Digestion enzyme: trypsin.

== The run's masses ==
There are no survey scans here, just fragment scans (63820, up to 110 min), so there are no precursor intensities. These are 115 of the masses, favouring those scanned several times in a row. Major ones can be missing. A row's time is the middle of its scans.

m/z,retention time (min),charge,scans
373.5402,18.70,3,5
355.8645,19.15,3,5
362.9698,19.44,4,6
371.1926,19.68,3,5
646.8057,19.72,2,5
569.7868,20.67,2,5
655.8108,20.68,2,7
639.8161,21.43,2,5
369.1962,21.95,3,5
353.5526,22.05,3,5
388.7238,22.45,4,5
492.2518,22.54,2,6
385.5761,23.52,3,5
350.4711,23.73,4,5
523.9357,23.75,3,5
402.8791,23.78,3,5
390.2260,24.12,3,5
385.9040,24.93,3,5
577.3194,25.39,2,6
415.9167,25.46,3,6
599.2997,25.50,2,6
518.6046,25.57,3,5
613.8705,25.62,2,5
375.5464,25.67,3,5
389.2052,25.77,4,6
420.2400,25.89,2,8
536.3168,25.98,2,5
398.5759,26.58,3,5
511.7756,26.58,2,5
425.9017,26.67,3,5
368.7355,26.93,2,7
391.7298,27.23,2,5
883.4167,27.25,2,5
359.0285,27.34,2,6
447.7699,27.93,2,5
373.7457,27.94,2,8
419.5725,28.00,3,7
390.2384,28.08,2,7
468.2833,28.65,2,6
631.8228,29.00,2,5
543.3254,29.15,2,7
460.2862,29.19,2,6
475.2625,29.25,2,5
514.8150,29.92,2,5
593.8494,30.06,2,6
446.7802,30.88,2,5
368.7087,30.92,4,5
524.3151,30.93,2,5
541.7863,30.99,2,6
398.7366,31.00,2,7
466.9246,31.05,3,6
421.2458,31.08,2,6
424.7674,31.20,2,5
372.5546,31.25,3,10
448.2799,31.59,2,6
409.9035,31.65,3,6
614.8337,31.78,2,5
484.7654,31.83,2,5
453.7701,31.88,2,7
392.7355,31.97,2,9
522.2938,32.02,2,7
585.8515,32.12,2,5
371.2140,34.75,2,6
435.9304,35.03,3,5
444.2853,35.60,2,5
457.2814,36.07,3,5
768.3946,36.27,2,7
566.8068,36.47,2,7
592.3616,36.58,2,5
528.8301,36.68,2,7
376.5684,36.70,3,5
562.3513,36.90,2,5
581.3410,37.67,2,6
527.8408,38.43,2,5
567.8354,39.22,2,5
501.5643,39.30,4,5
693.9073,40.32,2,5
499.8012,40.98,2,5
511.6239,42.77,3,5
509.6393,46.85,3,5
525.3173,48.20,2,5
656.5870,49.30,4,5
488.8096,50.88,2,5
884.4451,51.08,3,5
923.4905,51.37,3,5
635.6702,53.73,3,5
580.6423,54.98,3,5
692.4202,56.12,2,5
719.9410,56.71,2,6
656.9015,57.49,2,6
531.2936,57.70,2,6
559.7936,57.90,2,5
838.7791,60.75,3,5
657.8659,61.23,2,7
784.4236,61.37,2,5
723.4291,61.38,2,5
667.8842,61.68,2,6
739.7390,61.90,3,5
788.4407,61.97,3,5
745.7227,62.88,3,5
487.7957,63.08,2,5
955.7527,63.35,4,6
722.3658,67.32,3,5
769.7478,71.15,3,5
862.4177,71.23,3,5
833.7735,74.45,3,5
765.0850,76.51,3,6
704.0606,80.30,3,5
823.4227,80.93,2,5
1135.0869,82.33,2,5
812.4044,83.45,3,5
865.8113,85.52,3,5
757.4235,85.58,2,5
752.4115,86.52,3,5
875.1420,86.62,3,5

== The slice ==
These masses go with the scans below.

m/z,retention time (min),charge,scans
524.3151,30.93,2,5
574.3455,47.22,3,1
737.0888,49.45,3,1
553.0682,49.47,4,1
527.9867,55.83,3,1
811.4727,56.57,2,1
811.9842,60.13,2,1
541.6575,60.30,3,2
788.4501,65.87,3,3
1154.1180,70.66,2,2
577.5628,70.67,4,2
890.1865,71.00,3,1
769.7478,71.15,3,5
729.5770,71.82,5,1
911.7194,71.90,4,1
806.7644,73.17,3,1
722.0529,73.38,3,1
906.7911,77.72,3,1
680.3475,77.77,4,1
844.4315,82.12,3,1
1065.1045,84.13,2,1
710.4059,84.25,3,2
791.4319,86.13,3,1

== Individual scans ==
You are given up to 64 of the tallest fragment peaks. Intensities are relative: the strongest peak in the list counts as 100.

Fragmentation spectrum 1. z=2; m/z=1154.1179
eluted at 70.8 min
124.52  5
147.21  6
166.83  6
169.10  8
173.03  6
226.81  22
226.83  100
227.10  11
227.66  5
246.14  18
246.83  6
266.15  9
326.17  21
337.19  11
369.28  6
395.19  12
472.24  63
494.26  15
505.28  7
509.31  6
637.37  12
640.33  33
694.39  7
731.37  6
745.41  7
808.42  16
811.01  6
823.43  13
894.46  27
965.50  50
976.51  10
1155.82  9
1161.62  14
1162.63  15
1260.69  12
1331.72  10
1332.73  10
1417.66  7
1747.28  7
Annotation: 169.10 is internal AP; 227.10 is internal PE; 246.14 is y2; 266.15 is internal PAP; 326.17 is internal PEV; 337.19 is internal APAP; 395.19 is internal PAPE; 472.24 is y4; 494.26 is internal PAPEV; 505.28 is internal PAPAPA; 509.31 is b2; 637.37 is b3; 640.33 is y6; 694.39 is b4; 808.42 is y8; 823.43 is b5; 894.46 is b6; 965.50 is b7; 976.51 is y10; 1161.62 is b9; 1162.63 is b9 iso1; 1260.69 is b10; 1331.72 is b11; 1332.73 is b11 iso1
Suggested sequence: (tmtpro)-FGQGEAAPVVAPAPAPAPEVQ [firm, 99%]

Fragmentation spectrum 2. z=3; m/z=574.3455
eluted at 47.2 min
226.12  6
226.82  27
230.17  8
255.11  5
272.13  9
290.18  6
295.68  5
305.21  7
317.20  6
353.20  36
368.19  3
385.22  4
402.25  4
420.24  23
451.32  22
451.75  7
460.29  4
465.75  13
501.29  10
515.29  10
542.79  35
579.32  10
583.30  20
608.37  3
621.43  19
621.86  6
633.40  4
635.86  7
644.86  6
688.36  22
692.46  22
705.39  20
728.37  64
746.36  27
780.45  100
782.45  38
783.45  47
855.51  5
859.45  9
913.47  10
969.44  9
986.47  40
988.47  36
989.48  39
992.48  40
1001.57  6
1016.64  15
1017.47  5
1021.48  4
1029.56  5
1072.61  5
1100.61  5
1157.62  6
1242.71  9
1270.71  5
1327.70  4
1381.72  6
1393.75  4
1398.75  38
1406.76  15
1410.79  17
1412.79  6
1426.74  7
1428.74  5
Annotation: 295.68 is b2^2; 305.21 is cleaved tag; 353.20 is b3^2; 451.32 is y1; 465.75 is b5^2; 515.29 is b6^2; 579.32 is b8^2; 621.43 is y3; 635.86 is b9^2; 688.36 is b3-17; 692.46 is y4; 705.39 is b3; 913.47 is b5-17; 1001.57 is a6; 1016.64 is y7; 1029.56 is b6; 1072.61 is a7; 1100.61 is b7; 1157.62 is b8; 1242.71 is a9; 1270.71 is b9
Suggested sequence: (tmtpro)-ERDPQVAGLK(tmtpro) [firm, 98%]

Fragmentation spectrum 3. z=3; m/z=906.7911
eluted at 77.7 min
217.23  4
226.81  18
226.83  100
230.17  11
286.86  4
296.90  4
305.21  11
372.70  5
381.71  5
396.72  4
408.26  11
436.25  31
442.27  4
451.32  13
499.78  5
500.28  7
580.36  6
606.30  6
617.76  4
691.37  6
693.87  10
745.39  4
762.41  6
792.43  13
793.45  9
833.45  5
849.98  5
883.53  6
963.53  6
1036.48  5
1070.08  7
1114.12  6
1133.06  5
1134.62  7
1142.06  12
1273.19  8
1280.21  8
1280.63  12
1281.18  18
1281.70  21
Annotation: 305.21 is cleaved tag; 408.26 is a1; 436.25 is b1; 442.27 is y4^2; 499.78 is y5^2; 691.37 is b4; 762.41 is b5; 833.45 is b6; 883.53 is y4; 1133.06 is y17-18^2; 1142.06 is y17^2
Suggested sequence: (tmtpro)-MPASAAEQESWIDDFK(tmtpro)ER [good, 90%]

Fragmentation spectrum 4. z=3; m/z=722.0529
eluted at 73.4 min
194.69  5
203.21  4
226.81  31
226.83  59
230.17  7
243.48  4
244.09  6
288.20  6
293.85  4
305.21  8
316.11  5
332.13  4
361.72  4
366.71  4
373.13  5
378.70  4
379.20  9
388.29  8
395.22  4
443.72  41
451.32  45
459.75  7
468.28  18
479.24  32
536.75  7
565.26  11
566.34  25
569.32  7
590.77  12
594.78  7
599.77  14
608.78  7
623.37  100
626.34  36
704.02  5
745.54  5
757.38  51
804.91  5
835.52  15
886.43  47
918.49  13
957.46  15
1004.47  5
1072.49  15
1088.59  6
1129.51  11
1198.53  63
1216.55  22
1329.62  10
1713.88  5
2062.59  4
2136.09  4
Annotation: 244.09 is internal ADG; 305.21 is cleaved tag; 316.11 is internal EAD; 332.13 is internal MEA; 361.72 is y4^2; 373.13 is internal EADG; 451.32 is y1; 468.28 is b1; 566.34 is y2; 569.32 is b2; 623.37 is y3; 626.34 is b3; 757.38 is b4; 835.52 is y5; 886.43 is b5; 957.46 is b6; 1072.49 is b7; 1129.51 is b8; 1198.53 is b9-18; 1216.55 is b9; 1329.62 is b10
Suggested sequence: (tmtpro)-YTGMEADGSLLVGDK(tmtpro) [firm, 99%]

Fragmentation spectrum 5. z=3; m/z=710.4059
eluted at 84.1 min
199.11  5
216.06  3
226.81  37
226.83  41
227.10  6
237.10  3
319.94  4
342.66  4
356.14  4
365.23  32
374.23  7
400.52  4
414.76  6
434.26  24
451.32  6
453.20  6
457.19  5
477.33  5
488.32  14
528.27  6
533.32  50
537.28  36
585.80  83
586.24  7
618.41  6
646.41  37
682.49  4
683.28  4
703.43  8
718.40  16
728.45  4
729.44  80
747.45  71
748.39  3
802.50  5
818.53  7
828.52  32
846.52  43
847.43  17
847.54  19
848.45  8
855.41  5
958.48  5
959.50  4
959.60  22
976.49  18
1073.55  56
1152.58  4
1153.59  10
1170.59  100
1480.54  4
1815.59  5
Annotation: 199.11 is internal PE-28; 227.10 is internal PE; 356.14 is internal PEE; 434.26 is b1; 453.20 is internal PPEE; 457.19 is internal PEET; 488.32 is y4; 528.27 is y9-18^2; 533.32 is b2; 537.28 is y9^2; 585.80 is y10^2; 618.41 is a3; 646.41 is b3; 683.28 is internal PPEETE; 718.40 is y6; 729.44 is b4-18; 747.45 is b4; 818.53 is a5; 828.52 is b5-18; 846.52 is b5; 958.48 is y8-18; 959.60 is b6; 976.49 is y8; 1073.55 is y9; 1152.58 is y10-18; 1170.59 is y10
Suggested sequence: (tmtpro)-EVLTVLPPEETESLIR [firm, 99%]

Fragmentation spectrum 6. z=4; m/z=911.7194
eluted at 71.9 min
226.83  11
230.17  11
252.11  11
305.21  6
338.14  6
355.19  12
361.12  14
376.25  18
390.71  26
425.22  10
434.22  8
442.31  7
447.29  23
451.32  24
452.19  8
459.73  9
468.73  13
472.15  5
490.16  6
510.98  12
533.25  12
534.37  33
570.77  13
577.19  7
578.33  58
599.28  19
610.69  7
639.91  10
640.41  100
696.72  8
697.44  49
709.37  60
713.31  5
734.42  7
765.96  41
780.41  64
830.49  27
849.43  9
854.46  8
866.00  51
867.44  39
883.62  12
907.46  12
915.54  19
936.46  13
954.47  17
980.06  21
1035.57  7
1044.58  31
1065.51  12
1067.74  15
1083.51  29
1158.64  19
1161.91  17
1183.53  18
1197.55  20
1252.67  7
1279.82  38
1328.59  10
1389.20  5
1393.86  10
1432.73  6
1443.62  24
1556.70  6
Annotation: 252.11 is internal HN; 305.21 is cleaved tag; 338.14 is internal AEH; 361.12 is internal GGMD; 376.25 is b1; 442.31 is y2^2; 447.29 is b2; 451.32 is y1; 452.19 is internal AEHN; 510.98 is y8^3; 534.37 is y4^2; 578.33 is b3; 610.69 is y11^3; 640.41 is y6^2; 696.72 is y13^3; 697.44 is y7^2; 709.37 is b4; 734.42 is y14^3; 765.96 is y8^2; 780.41 is b5; 830.49 is y9^2; 849.43 is b6-18; 854.46 is y18^3; 866.00 is y10^2; 867.44 is b6; 883.62 is y2; 907.46 is p-17^4; 915.54 is y11^2; 936.46 is b7-18; 954.47 is b7; 980.06 is y12^2; 1035.57 is y13-18^2; 1044.58 is y13^2; 1065.51 is b8-18; 1067.74 is y4; 1083.51 is b8; 1158.64 is y15^2; 1197.55 is b10; 1252.67 is y17^2; 1279.82 is y6; 1328.59 is b11; 1389.20 is y20^2; 1393.86 is y7; 1432.73 is y21^2; 1443.62 is b12; 1556.70 is b13
Suggested sequence: (tmtpro)-AAMMASSEGGMDIEEVAEHNPDAIK(tmtpro)K(tmtpro) [firm, 99%]

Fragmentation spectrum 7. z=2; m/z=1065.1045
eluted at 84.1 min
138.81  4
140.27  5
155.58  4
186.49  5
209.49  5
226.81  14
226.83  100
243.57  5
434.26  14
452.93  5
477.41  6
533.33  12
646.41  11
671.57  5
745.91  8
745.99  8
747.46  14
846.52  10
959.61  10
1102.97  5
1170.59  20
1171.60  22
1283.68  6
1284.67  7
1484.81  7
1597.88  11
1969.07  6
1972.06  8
Same neutral mass as scan 5, in a different charge state and at about the same time. Recurring here: scan 5's b1, b2, b3, b4, b5, b6 and y10.
Annotation: 434.26 is b1; 533.33 is b2; 646.41 is b3; 747.46 is b4; 846.52 is b5; 959.61 is b6; 1170.59 is y10; 1171.60 is y10 iso1; 1283.68 is y11; 1284.67 is y11 iso1
Suggested sequence: (tmtpro)-EVLTVLPPEETESLIR [good, 90%]

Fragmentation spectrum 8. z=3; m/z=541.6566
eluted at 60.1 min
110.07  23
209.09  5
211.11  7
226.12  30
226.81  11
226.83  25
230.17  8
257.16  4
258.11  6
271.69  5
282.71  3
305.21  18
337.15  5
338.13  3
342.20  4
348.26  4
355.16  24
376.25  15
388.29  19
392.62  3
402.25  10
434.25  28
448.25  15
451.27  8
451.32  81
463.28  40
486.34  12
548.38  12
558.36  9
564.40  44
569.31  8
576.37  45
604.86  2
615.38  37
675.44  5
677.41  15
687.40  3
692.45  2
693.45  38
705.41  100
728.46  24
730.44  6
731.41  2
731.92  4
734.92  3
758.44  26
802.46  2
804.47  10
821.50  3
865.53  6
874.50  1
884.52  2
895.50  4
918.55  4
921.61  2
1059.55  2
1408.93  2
Annotation: 226.12 is internal PQ; 258.11 is internal QE; 282.71 is y2^2; 305.21 is cleaved tag; 337.15 is internal EPQ-18; 348.26 is a1; 355.16 is internal EPQ; 376.25 is b1; 402.25 is y4-18^2; 451.27 is y5-17^2; 451.32 is y1; 463.28 is b2; 548.38 is a3; 558.36 is b3-18; 564.40 is y2; 576.37 is b3; 675.44 is y3-18; 677.41 is a4; 687.40 is b4-18; 693.45 is y3; 705.41 is b4; 802.46 is b5; 804.47 is y4-17; 821.50 is y4; 918.55 is y5; 1059.55 is b7
Suggested sequence: (tmtpro)-ASLEPQELK(tmtpro) [firm, 99%]

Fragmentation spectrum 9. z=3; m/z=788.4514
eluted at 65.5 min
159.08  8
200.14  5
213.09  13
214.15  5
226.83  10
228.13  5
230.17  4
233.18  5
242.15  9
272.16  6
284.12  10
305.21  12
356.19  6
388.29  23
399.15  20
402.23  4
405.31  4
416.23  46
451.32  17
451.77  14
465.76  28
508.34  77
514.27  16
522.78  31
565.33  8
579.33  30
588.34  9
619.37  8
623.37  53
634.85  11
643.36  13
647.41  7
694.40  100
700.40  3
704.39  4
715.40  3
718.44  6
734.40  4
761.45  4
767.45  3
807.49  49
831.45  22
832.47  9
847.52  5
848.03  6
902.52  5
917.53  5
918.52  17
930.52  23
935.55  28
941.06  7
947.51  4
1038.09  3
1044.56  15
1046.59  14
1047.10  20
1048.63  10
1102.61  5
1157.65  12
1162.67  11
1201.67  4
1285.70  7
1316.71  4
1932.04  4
Annotation: 159.08 is b2; 200.14 is internal NI-28; 213.09 is internal PD; 214.15 is internal IQ-28; 228.13 is internal NI; 242.15 is internal IQ; 272.16 is b3; 284.12 is internal PDA; 305.21 is cleaved tag; 356.19 is internal NIQ; 399.15 is internal PDAD; 451.32 is y1; 508.34 is y2; 619.37 is internal ADK(tmtpro); 623.37 is y3; 647.41 is internal DK(tmtpro)V; 694.40 is y4; 718.44 is internal ADK(tmtpro)V; 734.40 is internal DADK(tmtpro); 761.45 is internal DK(tmtpro)VN; 807.49 is y5; 831.45 is internal PDADK(tmtpro); 847.52 is y10^2; 848.03 is y10^2 iso1; 917.53 is y6-18; 918.52 is y6-17; 930.52 is internal PDADK(tmtpro)V; 935.55 is y6; 1038.09 is y14-17^2; 1046.59 is y14^2; 1047.10 is y14^2 iso1; 1048.63 is y7; 1102.61 is b8; 1162.67 is y8; 1201.67 is b9
Suggested sequence: TGIPDADK(tmtpro)VNIQIADGK(tmtpro) [firm, 99%]

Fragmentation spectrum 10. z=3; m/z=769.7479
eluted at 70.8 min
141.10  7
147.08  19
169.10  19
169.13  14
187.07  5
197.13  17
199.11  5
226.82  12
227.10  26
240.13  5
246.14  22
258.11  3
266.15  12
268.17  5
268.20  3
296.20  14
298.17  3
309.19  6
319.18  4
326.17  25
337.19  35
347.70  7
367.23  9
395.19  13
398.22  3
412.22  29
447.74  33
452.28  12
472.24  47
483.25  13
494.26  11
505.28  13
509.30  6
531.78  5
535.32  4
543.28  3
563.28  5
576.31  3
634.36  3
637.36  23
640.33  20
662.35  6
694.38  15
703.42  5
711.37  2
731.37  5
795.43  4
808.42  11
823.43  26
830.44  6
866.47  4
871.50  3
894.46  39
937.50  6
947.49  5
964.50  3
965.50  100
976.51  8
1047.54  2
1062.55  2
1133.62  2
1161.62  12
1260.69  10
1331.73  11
The same neutral mass as scan 1, at another charge and at about the same time. Recurring here: that scan's b9, b10, b11, y2, y4, y6, y8 and y10.
Annotation: 141.10 is internal AP-28; 147.08 is y1; 169.10 is internal AP; 169.13 is internal PV-28; 187.07 is internal GE; 197.13 is internal PV; 199.11 is internal PE-28; 227.10 is internal PE; 240.13 is internal AAP; 246.14 is y2; 258.11 is internal GEA; 266.15 is internal PAP; 268.17 is internal APV; 296.20 is internal PVV; 326.17 is internal PEV; 337.19 is internal APAP; 367.23 is internal APVV; 395.19 is internal PAPE; 452.28 is b1; 472.24 is y4; 494.26 is internal PAPEV; 505.28 is internal PAPAPA; 509.30 is b2; 535.32 is internal PVVAPA; 543.28 is y5; 563.28 is internal PAPAPE; 637.36 is b3; 640.33 is y6; 694.38 is b4; 711.37 is y7; 795.43 is a5; 808.42 is y8; 823.43 is b5; 866.47 is a6; 894.46 is b6; 937.50 is a7; 947.49 is b7-18; 965.50 is b7; 976.51 is y10; 1047.54 is y11; 1062.55 is b8; 1133.62 is a9; 1161.62 is b9; 1260.69 is b10; 1331.73 is b11
Suggested sequence: (tmtpro)-FGQGEAAPVVAPAPAPAPEVQ [firm, 99%]

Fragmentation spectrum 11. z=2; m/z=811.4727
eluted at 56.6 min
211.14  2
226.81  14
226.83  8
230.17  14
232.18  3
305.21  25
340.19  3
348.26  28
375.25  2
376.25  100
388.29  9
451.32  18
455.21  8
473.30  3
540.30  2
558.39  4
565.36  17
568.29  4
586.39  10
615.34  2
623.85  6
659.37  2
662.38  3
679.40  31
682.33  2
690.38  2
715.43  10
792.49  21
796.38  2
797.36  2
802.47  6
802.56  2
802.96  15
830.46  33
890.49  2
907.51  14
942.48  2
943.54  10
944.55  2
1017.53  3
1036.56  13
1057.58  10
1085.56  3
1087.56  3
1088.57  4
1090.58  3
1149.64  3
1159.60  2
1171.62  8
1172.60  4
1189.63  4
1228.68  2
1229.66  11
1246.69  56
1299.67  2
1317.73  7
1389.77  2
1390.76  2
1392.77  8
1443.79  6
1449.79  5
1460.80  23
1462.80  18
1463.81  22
Annotation: 211.14 is internal PI; 305.21 is cleaved tag; 340.19 is internal PIE; 348.26 is a1; 376.25 is b1; 451.32 is y1; 455.21 is internal PIED; 473.30 is b2; 558.39 is a3; 565.36 is y2; 568.29 is internal PIEDI; 586.39 is b3; 615.34 is y8-17^2; 623.85 is y8^2; 662.38 is y3-17; 679.40 is y3; 682.33 is internal PIEDIN; 715.43 is b4; 792.49 is y4; 802.47 is p-18^2; 802.96 is p-17^2; 830.46 is b5; 890.49 is y5-17; 907.51 is y5; 943.54 is b6; 1036.56 is y6; 1057.58 is b7; 1149.64 is y7; 1171.62 is b8; 1228.68 is y8-18; 1229.66 is y8-17; 1246.69 is y8
Suggested sequence: (tmtpro)-APIEDINNK(tmtpro) [firm, 99%]

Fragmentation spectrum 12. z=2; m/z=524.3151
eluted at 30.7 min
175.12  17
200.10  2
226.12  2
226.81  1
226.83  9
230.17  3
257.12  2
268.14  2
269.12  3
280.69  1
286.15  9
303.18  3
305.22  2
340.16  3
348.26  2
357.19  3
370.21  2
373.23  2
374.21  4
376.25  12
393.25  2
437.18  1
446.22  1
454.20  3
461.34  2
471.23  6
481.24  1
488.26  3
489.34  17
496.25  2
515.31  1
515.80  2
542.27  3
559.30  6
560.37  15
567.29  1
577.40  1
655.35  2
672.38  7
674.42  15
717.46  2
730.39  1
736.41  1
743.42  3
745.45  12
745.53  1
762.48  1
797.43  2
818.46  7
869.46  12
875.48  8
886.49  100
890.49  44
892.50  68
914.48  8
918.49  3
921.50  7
Annotation: 175.12 is y1; 257.12 is internal ANA; 286.15 is y2-17; 303.18 is y2; 305.22 is cleaved tag; 348.26 is a1; 357.19 is y3-17; 370.21 is internal IANA; 374.21 is y3; 376.25 is b1; 461.34 is a2; 471.23 is y4-17; 488.26 is y4; 489.34 is b2; 515.31 is p-18^2; 515.80 is p-17^2; 542.27 is y5-17; 559.30 is y5; 560.37 is b3; 655.35 is y6-17; 672.38 is y6; 674.42 is b4; 717.46 is a5; 745.45 is b5
Suggested sequence: (tmtpro)-AIANAQR [firm, 99%]

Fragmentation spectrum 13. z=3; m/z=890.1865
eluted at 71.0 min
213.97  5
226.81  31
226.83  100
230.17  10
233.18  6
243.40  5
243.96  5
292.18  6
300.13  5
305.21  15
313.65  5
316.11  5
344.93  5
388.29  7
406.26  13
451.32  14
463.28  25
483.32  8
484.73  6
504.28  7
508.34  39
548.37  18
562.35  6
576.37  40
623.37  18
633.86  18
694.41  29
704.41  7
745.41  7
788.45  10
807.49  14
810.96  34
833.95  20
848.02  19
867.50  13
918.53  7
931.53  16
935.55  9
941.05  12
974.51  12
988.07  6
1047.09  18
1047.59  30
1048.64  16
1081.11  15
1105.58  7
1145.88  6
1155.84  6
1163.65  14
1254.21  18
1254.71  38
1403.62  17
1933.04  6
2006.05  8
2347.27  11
Relative to scan 9, this peptide measures about 305.21 Da heavier. Recurring here: scan 9's y1, y2, y3, y4, y5, y6 and y7.
Annotation: 305.21 is cleaved tag; 406.26 is b1; 451.32 is y1; 463.28 is b2; 508.34 is y2; 548.37 is a3; 576.37 is b3; 623.37 is y3; 694.41 is y4; 788.45 is b5; 807.49 is y5; 810.96 is b10^2; 848.02 is y10^2; 867.50 is b11^2; 918.53 is y6-17; 931.53 is b12^2; 935.55 is y6; 941.05 is y12^2; 974.51 is b7; 988.07 is b13^2; 1047.09 is y14^2; 1047.59 is y14^2 iso1; 1048.64 is y7; 1081.11 is b15^2; 1163.65 is y8
Suggested sequence: (tmtpro)-TGIPDADK(tmtpro)VN(deam)IQIADGK(tmtpro) [firm, 99%]

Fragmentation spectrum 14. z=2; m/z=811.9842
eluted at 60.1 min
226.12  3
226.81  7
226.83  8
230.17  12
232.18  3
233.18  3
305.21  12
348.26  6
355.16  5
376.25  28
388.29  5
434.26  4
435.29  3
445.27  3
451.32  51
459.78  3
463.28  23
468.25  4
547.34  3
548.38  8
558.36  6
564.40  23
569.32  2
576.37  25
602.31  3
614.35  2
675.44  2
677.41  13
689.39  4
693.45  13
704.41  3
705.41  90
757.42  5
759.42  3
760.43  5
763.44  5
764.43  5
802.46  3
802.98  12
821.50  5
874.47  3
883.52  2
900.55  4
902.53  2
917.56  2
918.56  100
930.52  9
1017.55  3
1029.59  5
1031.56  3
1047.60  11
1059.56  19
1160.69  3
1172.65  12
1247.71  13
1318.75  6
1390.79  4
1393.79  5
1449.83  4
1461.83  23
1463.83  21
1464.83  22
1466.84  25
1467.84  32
The same neutral mass as scan 8, at another charge and at about the same time. Recurring here: scan 8's b4, b5, b7, y1, y2, y3, y4 and y5.
Annotation: 226.12 is internal PQ; 305.21 is cleaved tag; 348.26 is a1; 355.16 is internal EPQ; 376.25 is b1; 435.29 is a2; 445.27 is b2-18; 451.32 is y1; 459.78 is y5^2; 463.28 is b2; 468.25 is internal LEPQ; 548.38 is a3; 558.36 is b3-18; 564.40 is y2; 576.37 is b3; 675.44 is y3-18; 677.41 is a4; 693.45 is y3; 705.41 is b4; 802.46 is b5; 802.98 is p-18^2; 821.50 is y4; 900.55 is y5-18; 902.53 is a6; 918.56 is y5; 930.52 is b6; 1029.59 is y6-18; 1031.56 is a7; 1047.60 is y6; 1059.56 is b7; 1160.69 is y7; 1172.65 is b8; 1247.71 is y8
Suggested sequence: (tmtpro)-ASLEPQELK(tmtpro) [firm, 99%]

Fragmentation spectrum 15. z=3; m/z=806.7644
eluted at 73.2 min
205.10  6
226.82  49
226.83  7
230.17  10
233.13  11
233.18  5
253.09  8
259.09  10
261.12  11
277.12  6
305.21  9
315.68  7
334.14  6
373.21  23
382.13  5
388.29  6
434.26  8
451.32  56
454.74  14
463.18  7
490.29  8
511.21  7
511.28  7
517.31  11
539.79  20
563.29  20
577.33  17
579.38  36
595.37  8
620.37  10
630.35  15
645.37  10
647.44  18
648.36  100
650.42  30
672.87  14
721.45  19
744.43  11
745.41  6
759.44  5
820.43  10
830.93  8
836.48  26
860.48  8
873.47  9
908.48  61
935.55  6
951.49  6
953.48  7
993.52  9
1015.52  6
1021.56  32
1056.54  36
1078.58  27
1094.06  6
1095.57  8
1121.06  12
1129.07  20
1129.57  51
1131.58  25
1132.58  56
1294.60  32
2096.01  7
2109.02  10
Annotation: 305.21 is cleaved tag; 334.14 is internal GFE; 451.32 is y1; 463.18 is internal GFEE; 490.29 is b2; 577.33 is b3; 579.38 is y2; 620.37 is a4; 630.35 is b4-18; 648.36 is b4; 650.42 is y3; 721.45 is y4; 745.41 is b5; 836.48 is y5; 908.48 is b6; 935.55 is y6; 1021.56 is b7; 1078.58 is b8
Suggested sequence: (tmtpro)-NASAPYIGFEEVDAAQK(tmtpro) [firm, 99%]

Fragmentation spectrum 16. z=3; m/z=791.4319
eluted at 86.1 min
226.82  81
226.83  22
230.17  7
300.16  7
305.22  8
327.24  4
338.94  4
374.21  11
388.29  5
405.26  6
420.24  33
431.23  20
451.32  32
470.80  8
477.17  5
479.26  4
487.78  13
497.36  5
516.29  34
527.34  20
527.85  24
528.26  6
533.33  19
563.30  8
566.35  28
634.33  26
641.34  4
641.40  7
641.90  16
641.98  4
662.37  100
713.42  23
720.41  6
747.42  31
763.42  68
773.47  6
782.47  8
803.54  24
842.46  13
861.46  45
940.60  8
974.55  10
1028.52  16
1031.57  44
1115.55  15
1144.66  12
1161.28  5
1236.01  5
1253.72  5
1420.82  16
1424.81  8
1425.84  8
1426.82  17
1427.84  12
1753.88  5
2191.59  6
Annotation: 305.22 is cleaved tag; 451.32 is y1; 563.30 is b2; 566.35 is y2; 713.42 is y3; 747.42 is b4; 842.46 is y4; 861.46 is b5; 974.55 is b6; 1028.52 is y6; 1031.57 is b7; 1115.55 is y7; 1144.66 is b8
Suggested sequence: (tmtpro)-EEAINLGLLSGEEFDK(tmtpro) [firm, 99%]

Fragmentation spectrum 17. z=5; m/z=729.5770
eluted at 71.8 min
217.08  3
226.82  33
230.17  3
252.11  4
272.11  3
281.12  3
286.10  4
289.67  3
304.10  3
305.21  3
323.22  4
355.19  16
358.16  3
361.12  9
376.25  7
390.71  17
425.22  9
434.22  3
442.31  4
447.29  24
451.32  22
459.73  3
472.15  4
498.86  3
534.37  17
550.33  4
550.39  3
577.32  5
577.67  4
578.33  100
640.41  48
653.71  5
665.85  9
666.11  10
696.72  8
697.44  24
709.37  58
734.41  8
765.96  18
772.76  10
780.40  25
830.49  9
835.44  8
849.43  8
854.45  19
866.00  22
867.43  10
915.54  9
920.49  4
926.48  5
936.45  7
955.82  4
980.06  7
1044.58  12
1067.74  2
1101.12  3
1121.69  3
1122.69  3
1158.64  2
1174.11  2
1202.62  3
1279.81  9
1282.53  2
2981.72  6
Same neutral mass as scan 6, at another charge and at about the same time. The peaks in common include scan 6's y10^2, y11^2, y12^2, y13^2, y13^3, y14^3, y15^2 and y18^3.
Annotation: 217.08 is internal SE; 252.11 is internal HN; 304.10 is internal GMD; 305.21 is cleaved tag; 358.16 is internal DIE; 361.12 is internal GGMD; 376.25 is b1; 442.31 is y2^2; 447.29 is b2; 451.32 is y1; 498.86 is y3^2; 534.37 is y4^2; 550.33 is a3; 577.67 is y10^3; 578.33 is b3; 640.41 is y6^2; 653.71 is y12^3; 696.72 is y13^3; 697.44 is y7^2; 709.37 is b4; 734.41 is y14^3; 765.96 is y8^2; 772.76 is y15^3; 780.40 is b5; 830.49 is y9^2; 835.44 is y17^3; 849.43 is b6-18; 854.45 is y18^3; 866.00 is y10^2; 867.43 is b6; 915.54 is y11^2; 926.48 is y20^3; 936.45 is b7-18; 980.06 is y12^2; 1044.58 is y13^2; 1067.74 is y4; 1101.12 is y14^2; 1158.64 is y15^2; 1279.81 is y6
Suggested sequence: (tmtpro)-AAMMASSEGGMDIEEVAEHNPDAIK(tmtpro)K(tmtpro) [firm, 99%]

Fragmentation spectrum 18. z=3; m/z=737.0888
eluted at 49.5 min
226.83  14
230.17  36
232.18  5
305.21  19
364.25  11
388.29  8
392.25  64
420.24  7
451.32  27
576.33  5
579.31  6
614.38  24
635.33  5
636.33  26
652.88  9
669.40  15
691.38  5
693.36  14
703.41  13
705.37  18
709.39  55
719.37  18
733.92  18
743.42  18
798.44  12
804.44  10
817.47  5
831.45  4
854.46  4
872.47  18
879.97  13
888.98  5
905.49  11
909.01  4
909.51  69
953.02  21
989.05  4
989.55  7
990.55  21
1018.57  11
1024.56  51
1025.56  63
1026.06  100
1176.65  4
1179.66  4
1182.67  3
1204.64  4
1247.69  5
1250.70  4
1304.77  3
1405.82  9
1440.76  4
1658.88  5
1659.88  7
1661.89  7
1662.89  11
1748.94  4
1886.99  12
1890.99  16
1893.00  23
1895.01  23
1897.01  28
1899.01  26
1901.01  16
Annotation: 305.21 is cleaved tag; 364.25 is a1; 392.25 is b1; 451.32 is y1; 576.33 is b3; 614.38 is y2; 652.88 is y5^2; 669.40 is b7^2; 703.41 is y6^2; 705.37 is b4; 733.92 is b8^2; 743.42 is y3; 798.44 is b9^2; 804.44 is b5; 817.47 is y8^2; 854.46 is y4-18; 872.47 is y4; 879.97 is b10^2; 905.49 is b6; 909.51 is y10^2; 1304.77 is y5; 1405.82 is y6
Suggested sequence: (tmtpro)-SPSEVTK(tmtpro)EEYK(tmtpro) [firm, 99%]

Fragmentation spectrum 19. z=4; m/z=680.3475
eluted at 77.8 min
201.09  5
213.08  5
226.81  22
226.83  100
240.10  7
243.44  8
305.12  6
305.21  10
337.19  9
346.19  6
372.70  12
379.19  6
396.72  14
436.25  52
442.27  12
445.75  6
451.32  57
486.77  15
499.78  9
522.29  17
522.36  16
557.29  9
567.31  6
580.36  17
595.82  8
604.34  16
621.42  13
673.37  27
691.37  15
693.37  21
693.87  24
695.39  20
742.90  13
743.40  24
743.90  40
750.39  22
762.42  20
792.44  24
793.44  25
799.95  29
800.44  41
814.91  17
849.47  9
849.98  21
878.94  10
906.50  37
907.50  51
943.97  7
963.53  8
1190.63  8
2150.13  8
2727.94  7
Same neutral mass as scan 3, in a different charge state and at about the same time. The peaks in common include scan 3's b1, b4, b5, y4^2 and y5^2.
Annotation: 305.21 is cleaved tag; 436.25 is b1; 442.27 is y4^2; 499.78 is y5^2; 557.29 is y6^2; 604.34 is b3; 673.37 is b4-18; 691.37 is b4; 750.39 is y9^2; 762.42 is b5; 814.91 is y10^2; 878.94 is y11^2
Suggested sequence: (tmtpro)-MPASAAEQESWIDDFK(tmtpro)ER [firm, 99%]

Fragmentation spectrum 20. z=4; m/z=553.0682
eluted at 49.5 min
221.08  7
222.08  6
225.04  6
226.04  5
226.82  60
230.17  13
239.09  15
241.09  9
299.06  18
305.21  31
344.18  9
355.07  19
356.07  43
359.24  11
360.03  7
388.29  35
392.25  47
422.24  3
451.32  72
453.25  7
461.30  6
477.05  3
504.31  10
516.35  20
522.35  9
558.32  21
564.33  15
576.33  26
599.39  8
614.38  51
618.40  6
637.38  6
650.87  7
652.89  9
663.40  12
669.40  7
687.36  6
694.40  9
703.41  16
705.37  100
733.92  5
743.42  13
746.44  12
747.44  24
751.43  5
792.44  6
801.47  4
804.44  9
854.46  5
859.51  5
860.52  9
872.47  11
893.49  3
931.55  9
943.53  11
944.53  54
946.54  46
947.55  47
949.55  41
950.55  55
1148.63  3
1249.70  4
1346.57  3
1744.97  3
Same neutral mass as scan 18, at another charge and at about the same time. Shared peaks include that scan's b7^2, b8^2, y1, y2, y3, y4, y5^2 and y6^2.
Annotation: 305.21 is cleaved tag; 392.25 is b1; 451.32 is y1; 461.30 is a2; 558.32 is b3-18; 576.33 is b3; 614.38 is y2; 652.89 is y5^2; 663.40 is internal TK(tmtpro)E; 669.40 is b7^2; 687.36 is b4-18; 694.40 is y6-18^2; 703.41 is y6^2; 705.37 is b4; 733.92 is b8^2; 743.42 is y3; 792.44 is internal TK(tmtpro)EE; 804.44 is b5; 854.46 is y4-18; 872.47 is y4
Suggested sequence: (tmtpro)-SPSEVTK(tmtpro)EEYK(tmtpro) [firm, 99%]

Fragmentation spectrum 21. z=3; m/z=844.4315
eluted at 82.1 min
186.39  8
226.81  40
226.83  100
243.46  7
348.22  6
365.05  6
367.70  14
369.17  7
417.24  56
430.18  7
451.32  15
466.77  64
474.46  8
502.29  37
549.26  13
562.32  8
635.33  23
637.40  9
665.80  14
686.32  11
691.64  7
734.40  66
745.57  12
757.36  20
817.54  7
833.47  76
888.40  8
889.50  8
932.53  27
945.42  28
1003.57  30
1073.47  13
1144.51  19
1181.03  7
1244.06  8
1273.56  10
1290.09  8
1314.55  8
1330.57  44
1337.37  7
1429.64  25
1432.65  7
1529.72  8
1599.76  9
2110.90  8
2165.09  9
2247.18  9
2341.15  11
Annotation: 549.26 is y5; 635.33 is b3; 665.80 is y13^2; 686.32 is y6; 734.40 is b4; 757.36 is y7; 833.47 is b5; 888.40 is y8; 932.53 is b6; 945.42 is y9; 1003.57 is b7; 1073.47 is y10; 1144.51 is y11; 1273.56 is y12; 1330.57 is y13; 1429.64 is y14; 1599.76 is y16; 2165.09 is b19-18
Suggested sequence: (tmtpro)-QSDVVVAVVGEAQGMAHEASSR [firm, 99%]

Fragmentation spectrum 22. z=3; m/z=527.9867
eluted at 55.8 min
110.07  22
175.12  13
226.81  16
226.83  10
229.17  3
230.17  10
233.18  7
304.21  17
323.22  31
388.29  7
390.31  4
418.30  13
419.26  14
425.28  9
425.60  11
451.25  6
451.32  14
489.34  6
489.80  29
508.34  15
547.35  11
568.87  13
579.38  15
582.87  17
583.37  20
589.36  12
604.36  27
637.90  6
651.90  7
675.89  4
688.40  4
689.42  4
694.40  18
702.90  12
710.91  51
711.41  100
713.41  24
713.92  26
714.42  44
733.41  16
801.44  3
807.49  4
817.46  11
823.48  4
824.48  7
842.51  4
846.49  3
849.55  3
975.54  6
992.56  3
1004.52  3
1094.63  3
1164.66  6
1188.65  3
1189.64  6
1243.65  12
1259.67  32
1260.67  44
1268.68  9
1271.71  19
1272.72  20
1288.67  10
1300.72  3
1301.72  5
Annotation: 175.12 is y1; 304.21 is y2^2; 390.31 is a1; 418.30 is b1; 425.28 is y4^2; 489.34 is b2; 489.80 is y5^2; 604.36 is b3; 733.41 is b4; 846.49 is b5; 849.55 is y4; 975.54 is b6; 1164.66 is y7
Suggested sequence: (tmtpro)-IADELEK(tmtpro)R [firm, 99%]

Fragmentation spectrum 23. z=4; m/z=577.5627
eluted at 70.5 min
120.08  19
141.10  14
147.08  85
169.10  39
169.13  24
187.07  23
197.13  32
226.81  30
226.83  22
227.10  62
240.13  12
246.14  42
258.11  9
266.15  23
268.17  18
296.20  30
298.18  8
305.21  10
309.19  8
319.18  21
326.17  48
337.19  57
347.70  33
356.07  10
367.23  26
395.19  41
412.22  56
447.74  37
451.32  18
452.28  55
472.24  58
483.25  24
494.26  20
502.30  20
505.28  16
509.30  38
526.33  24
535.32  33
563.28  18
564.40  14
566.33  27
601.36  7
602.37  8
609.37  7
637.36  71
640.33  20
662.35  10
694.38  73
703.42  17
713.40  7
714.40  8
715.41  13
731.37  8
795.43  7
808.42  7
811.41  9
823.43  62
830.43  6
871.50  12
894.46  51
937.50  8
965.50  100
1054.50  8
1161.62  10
The same neutral mass as scan 10, at another charge and at about the same time. Recurring here: scan 10's b6, b7, b9, y1, y2, y4, y6 and y8.
Annotation: 120.08 is immonium F; 141.10 is internal AP-28; 147.08 is y1; 169.10 is internal AP; 169.13 is internal PV-28; 187.07 is internal GE; 197.13 is internal PV; 227.10 is internal PE; 240.13 is internal AAP; 246.14 is y2; 258.11 is internal GEA; 266.15 is internal PAP; 268.17 is internal APV; 296.20 is internal PVV; 305.21 is cleaved tag; 326.17 is internal PEV; 337.19 is internal APAP; 367.23 is internal APVV; 395.19 is internal PAPE; 452.28 is b1; 472.24 is y4; 494.26 is internal PAPEV; 505.28 is internal PAPAPA; 509.30 is b2; 535.32 is internal PVVAPA; 563.28 is internal PAPAPE; 609.37 is a3; 637.36 is b3; 640.33 is y6; 694.38 is b4; 795.43 is a5; 808.42 is y8; 823.43 is b5; 894.46 is b6; 937.50 is a7; 965.50 is b7; 1161.62 is b9
Suggested sequence: (tmtpro)-FGQGEAAPVVAPAPAPAPEVQ [firm, 99%]

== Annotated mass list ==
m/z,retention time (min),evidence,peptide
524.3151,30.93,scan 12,(tmtpro)-AIANAQR
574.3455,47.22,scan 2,(tmtpro)-ERDPQVAGLK(tmtpro)
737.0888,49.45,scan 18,(tmtpro)-SPSEVTK(tmtpro)EEYK(tmtpro)
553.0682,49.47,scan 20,(tmtpro)-SPSEVTK(tmtpro)EEYK(tmtpro)
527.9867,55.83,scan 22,(tmtpro)-IADELEK(tmtpro)R
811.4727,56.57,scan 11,(tmtpro)-APIEDINNK(tmtpro)
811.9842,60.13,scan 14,(tmtpro)-ASLEPQELK(tmtpro)
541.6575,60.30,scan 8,(tmtpro)-ASLEPQELK(tmtpro)
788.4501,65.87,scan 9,TGIPDADK(tmtpro)VNIQIADGK(tmtpro)
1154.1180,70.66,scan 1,(tmtpro)-FGQGEAAPVVAPAPAPAPEVQ
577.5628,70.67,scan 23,(tmtpro)-FGQGEAAPVVAPAPAPAPEVQ
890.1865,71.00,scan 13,(tmtpro)-TGIPDADK(tmtpro)VN(deam)IQIADGK(tmtpro)
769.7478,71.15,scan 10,(tmtpro)-FGQGEAAPVVAPAPAPAPEVQ
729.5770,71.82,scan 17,(tmtpro)-AAMMASSEGGMDIEEVAEHNPDAIK(tmtpro)K(tmtpro)
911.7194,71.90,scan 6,(tmtpro)-AAMMASSEGGMDIEEVAEHNPDAIK(tmtpro)K(tmtpro)
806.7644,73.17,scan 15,(tmtpro)-NASAPYIGFEEVDAAQK(tmtpro)
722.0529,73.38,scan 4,(tmtpro)-YTGMEADGSLLVGDK(tmtpro)
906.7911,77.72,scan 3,(tmtpro)-MPASAAEQESWIDDFK(tmtpro)ER
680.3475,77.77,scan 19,(tmtpro)-MPASAAEQESWIDDFK(tmtpro)ER
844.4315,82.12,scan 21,(tmtpro)-QSDVVVAVVGEAQGMAHEASSR
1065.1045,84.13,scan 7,(tmtpro)-EVLTVLPPEETESLIR
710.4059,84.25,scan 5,(tmtpro)-EVLTVLPPEETESLIR
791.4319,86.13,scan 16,(tmtpro)-EEAINLGLLSGEEFDK(tmtpro)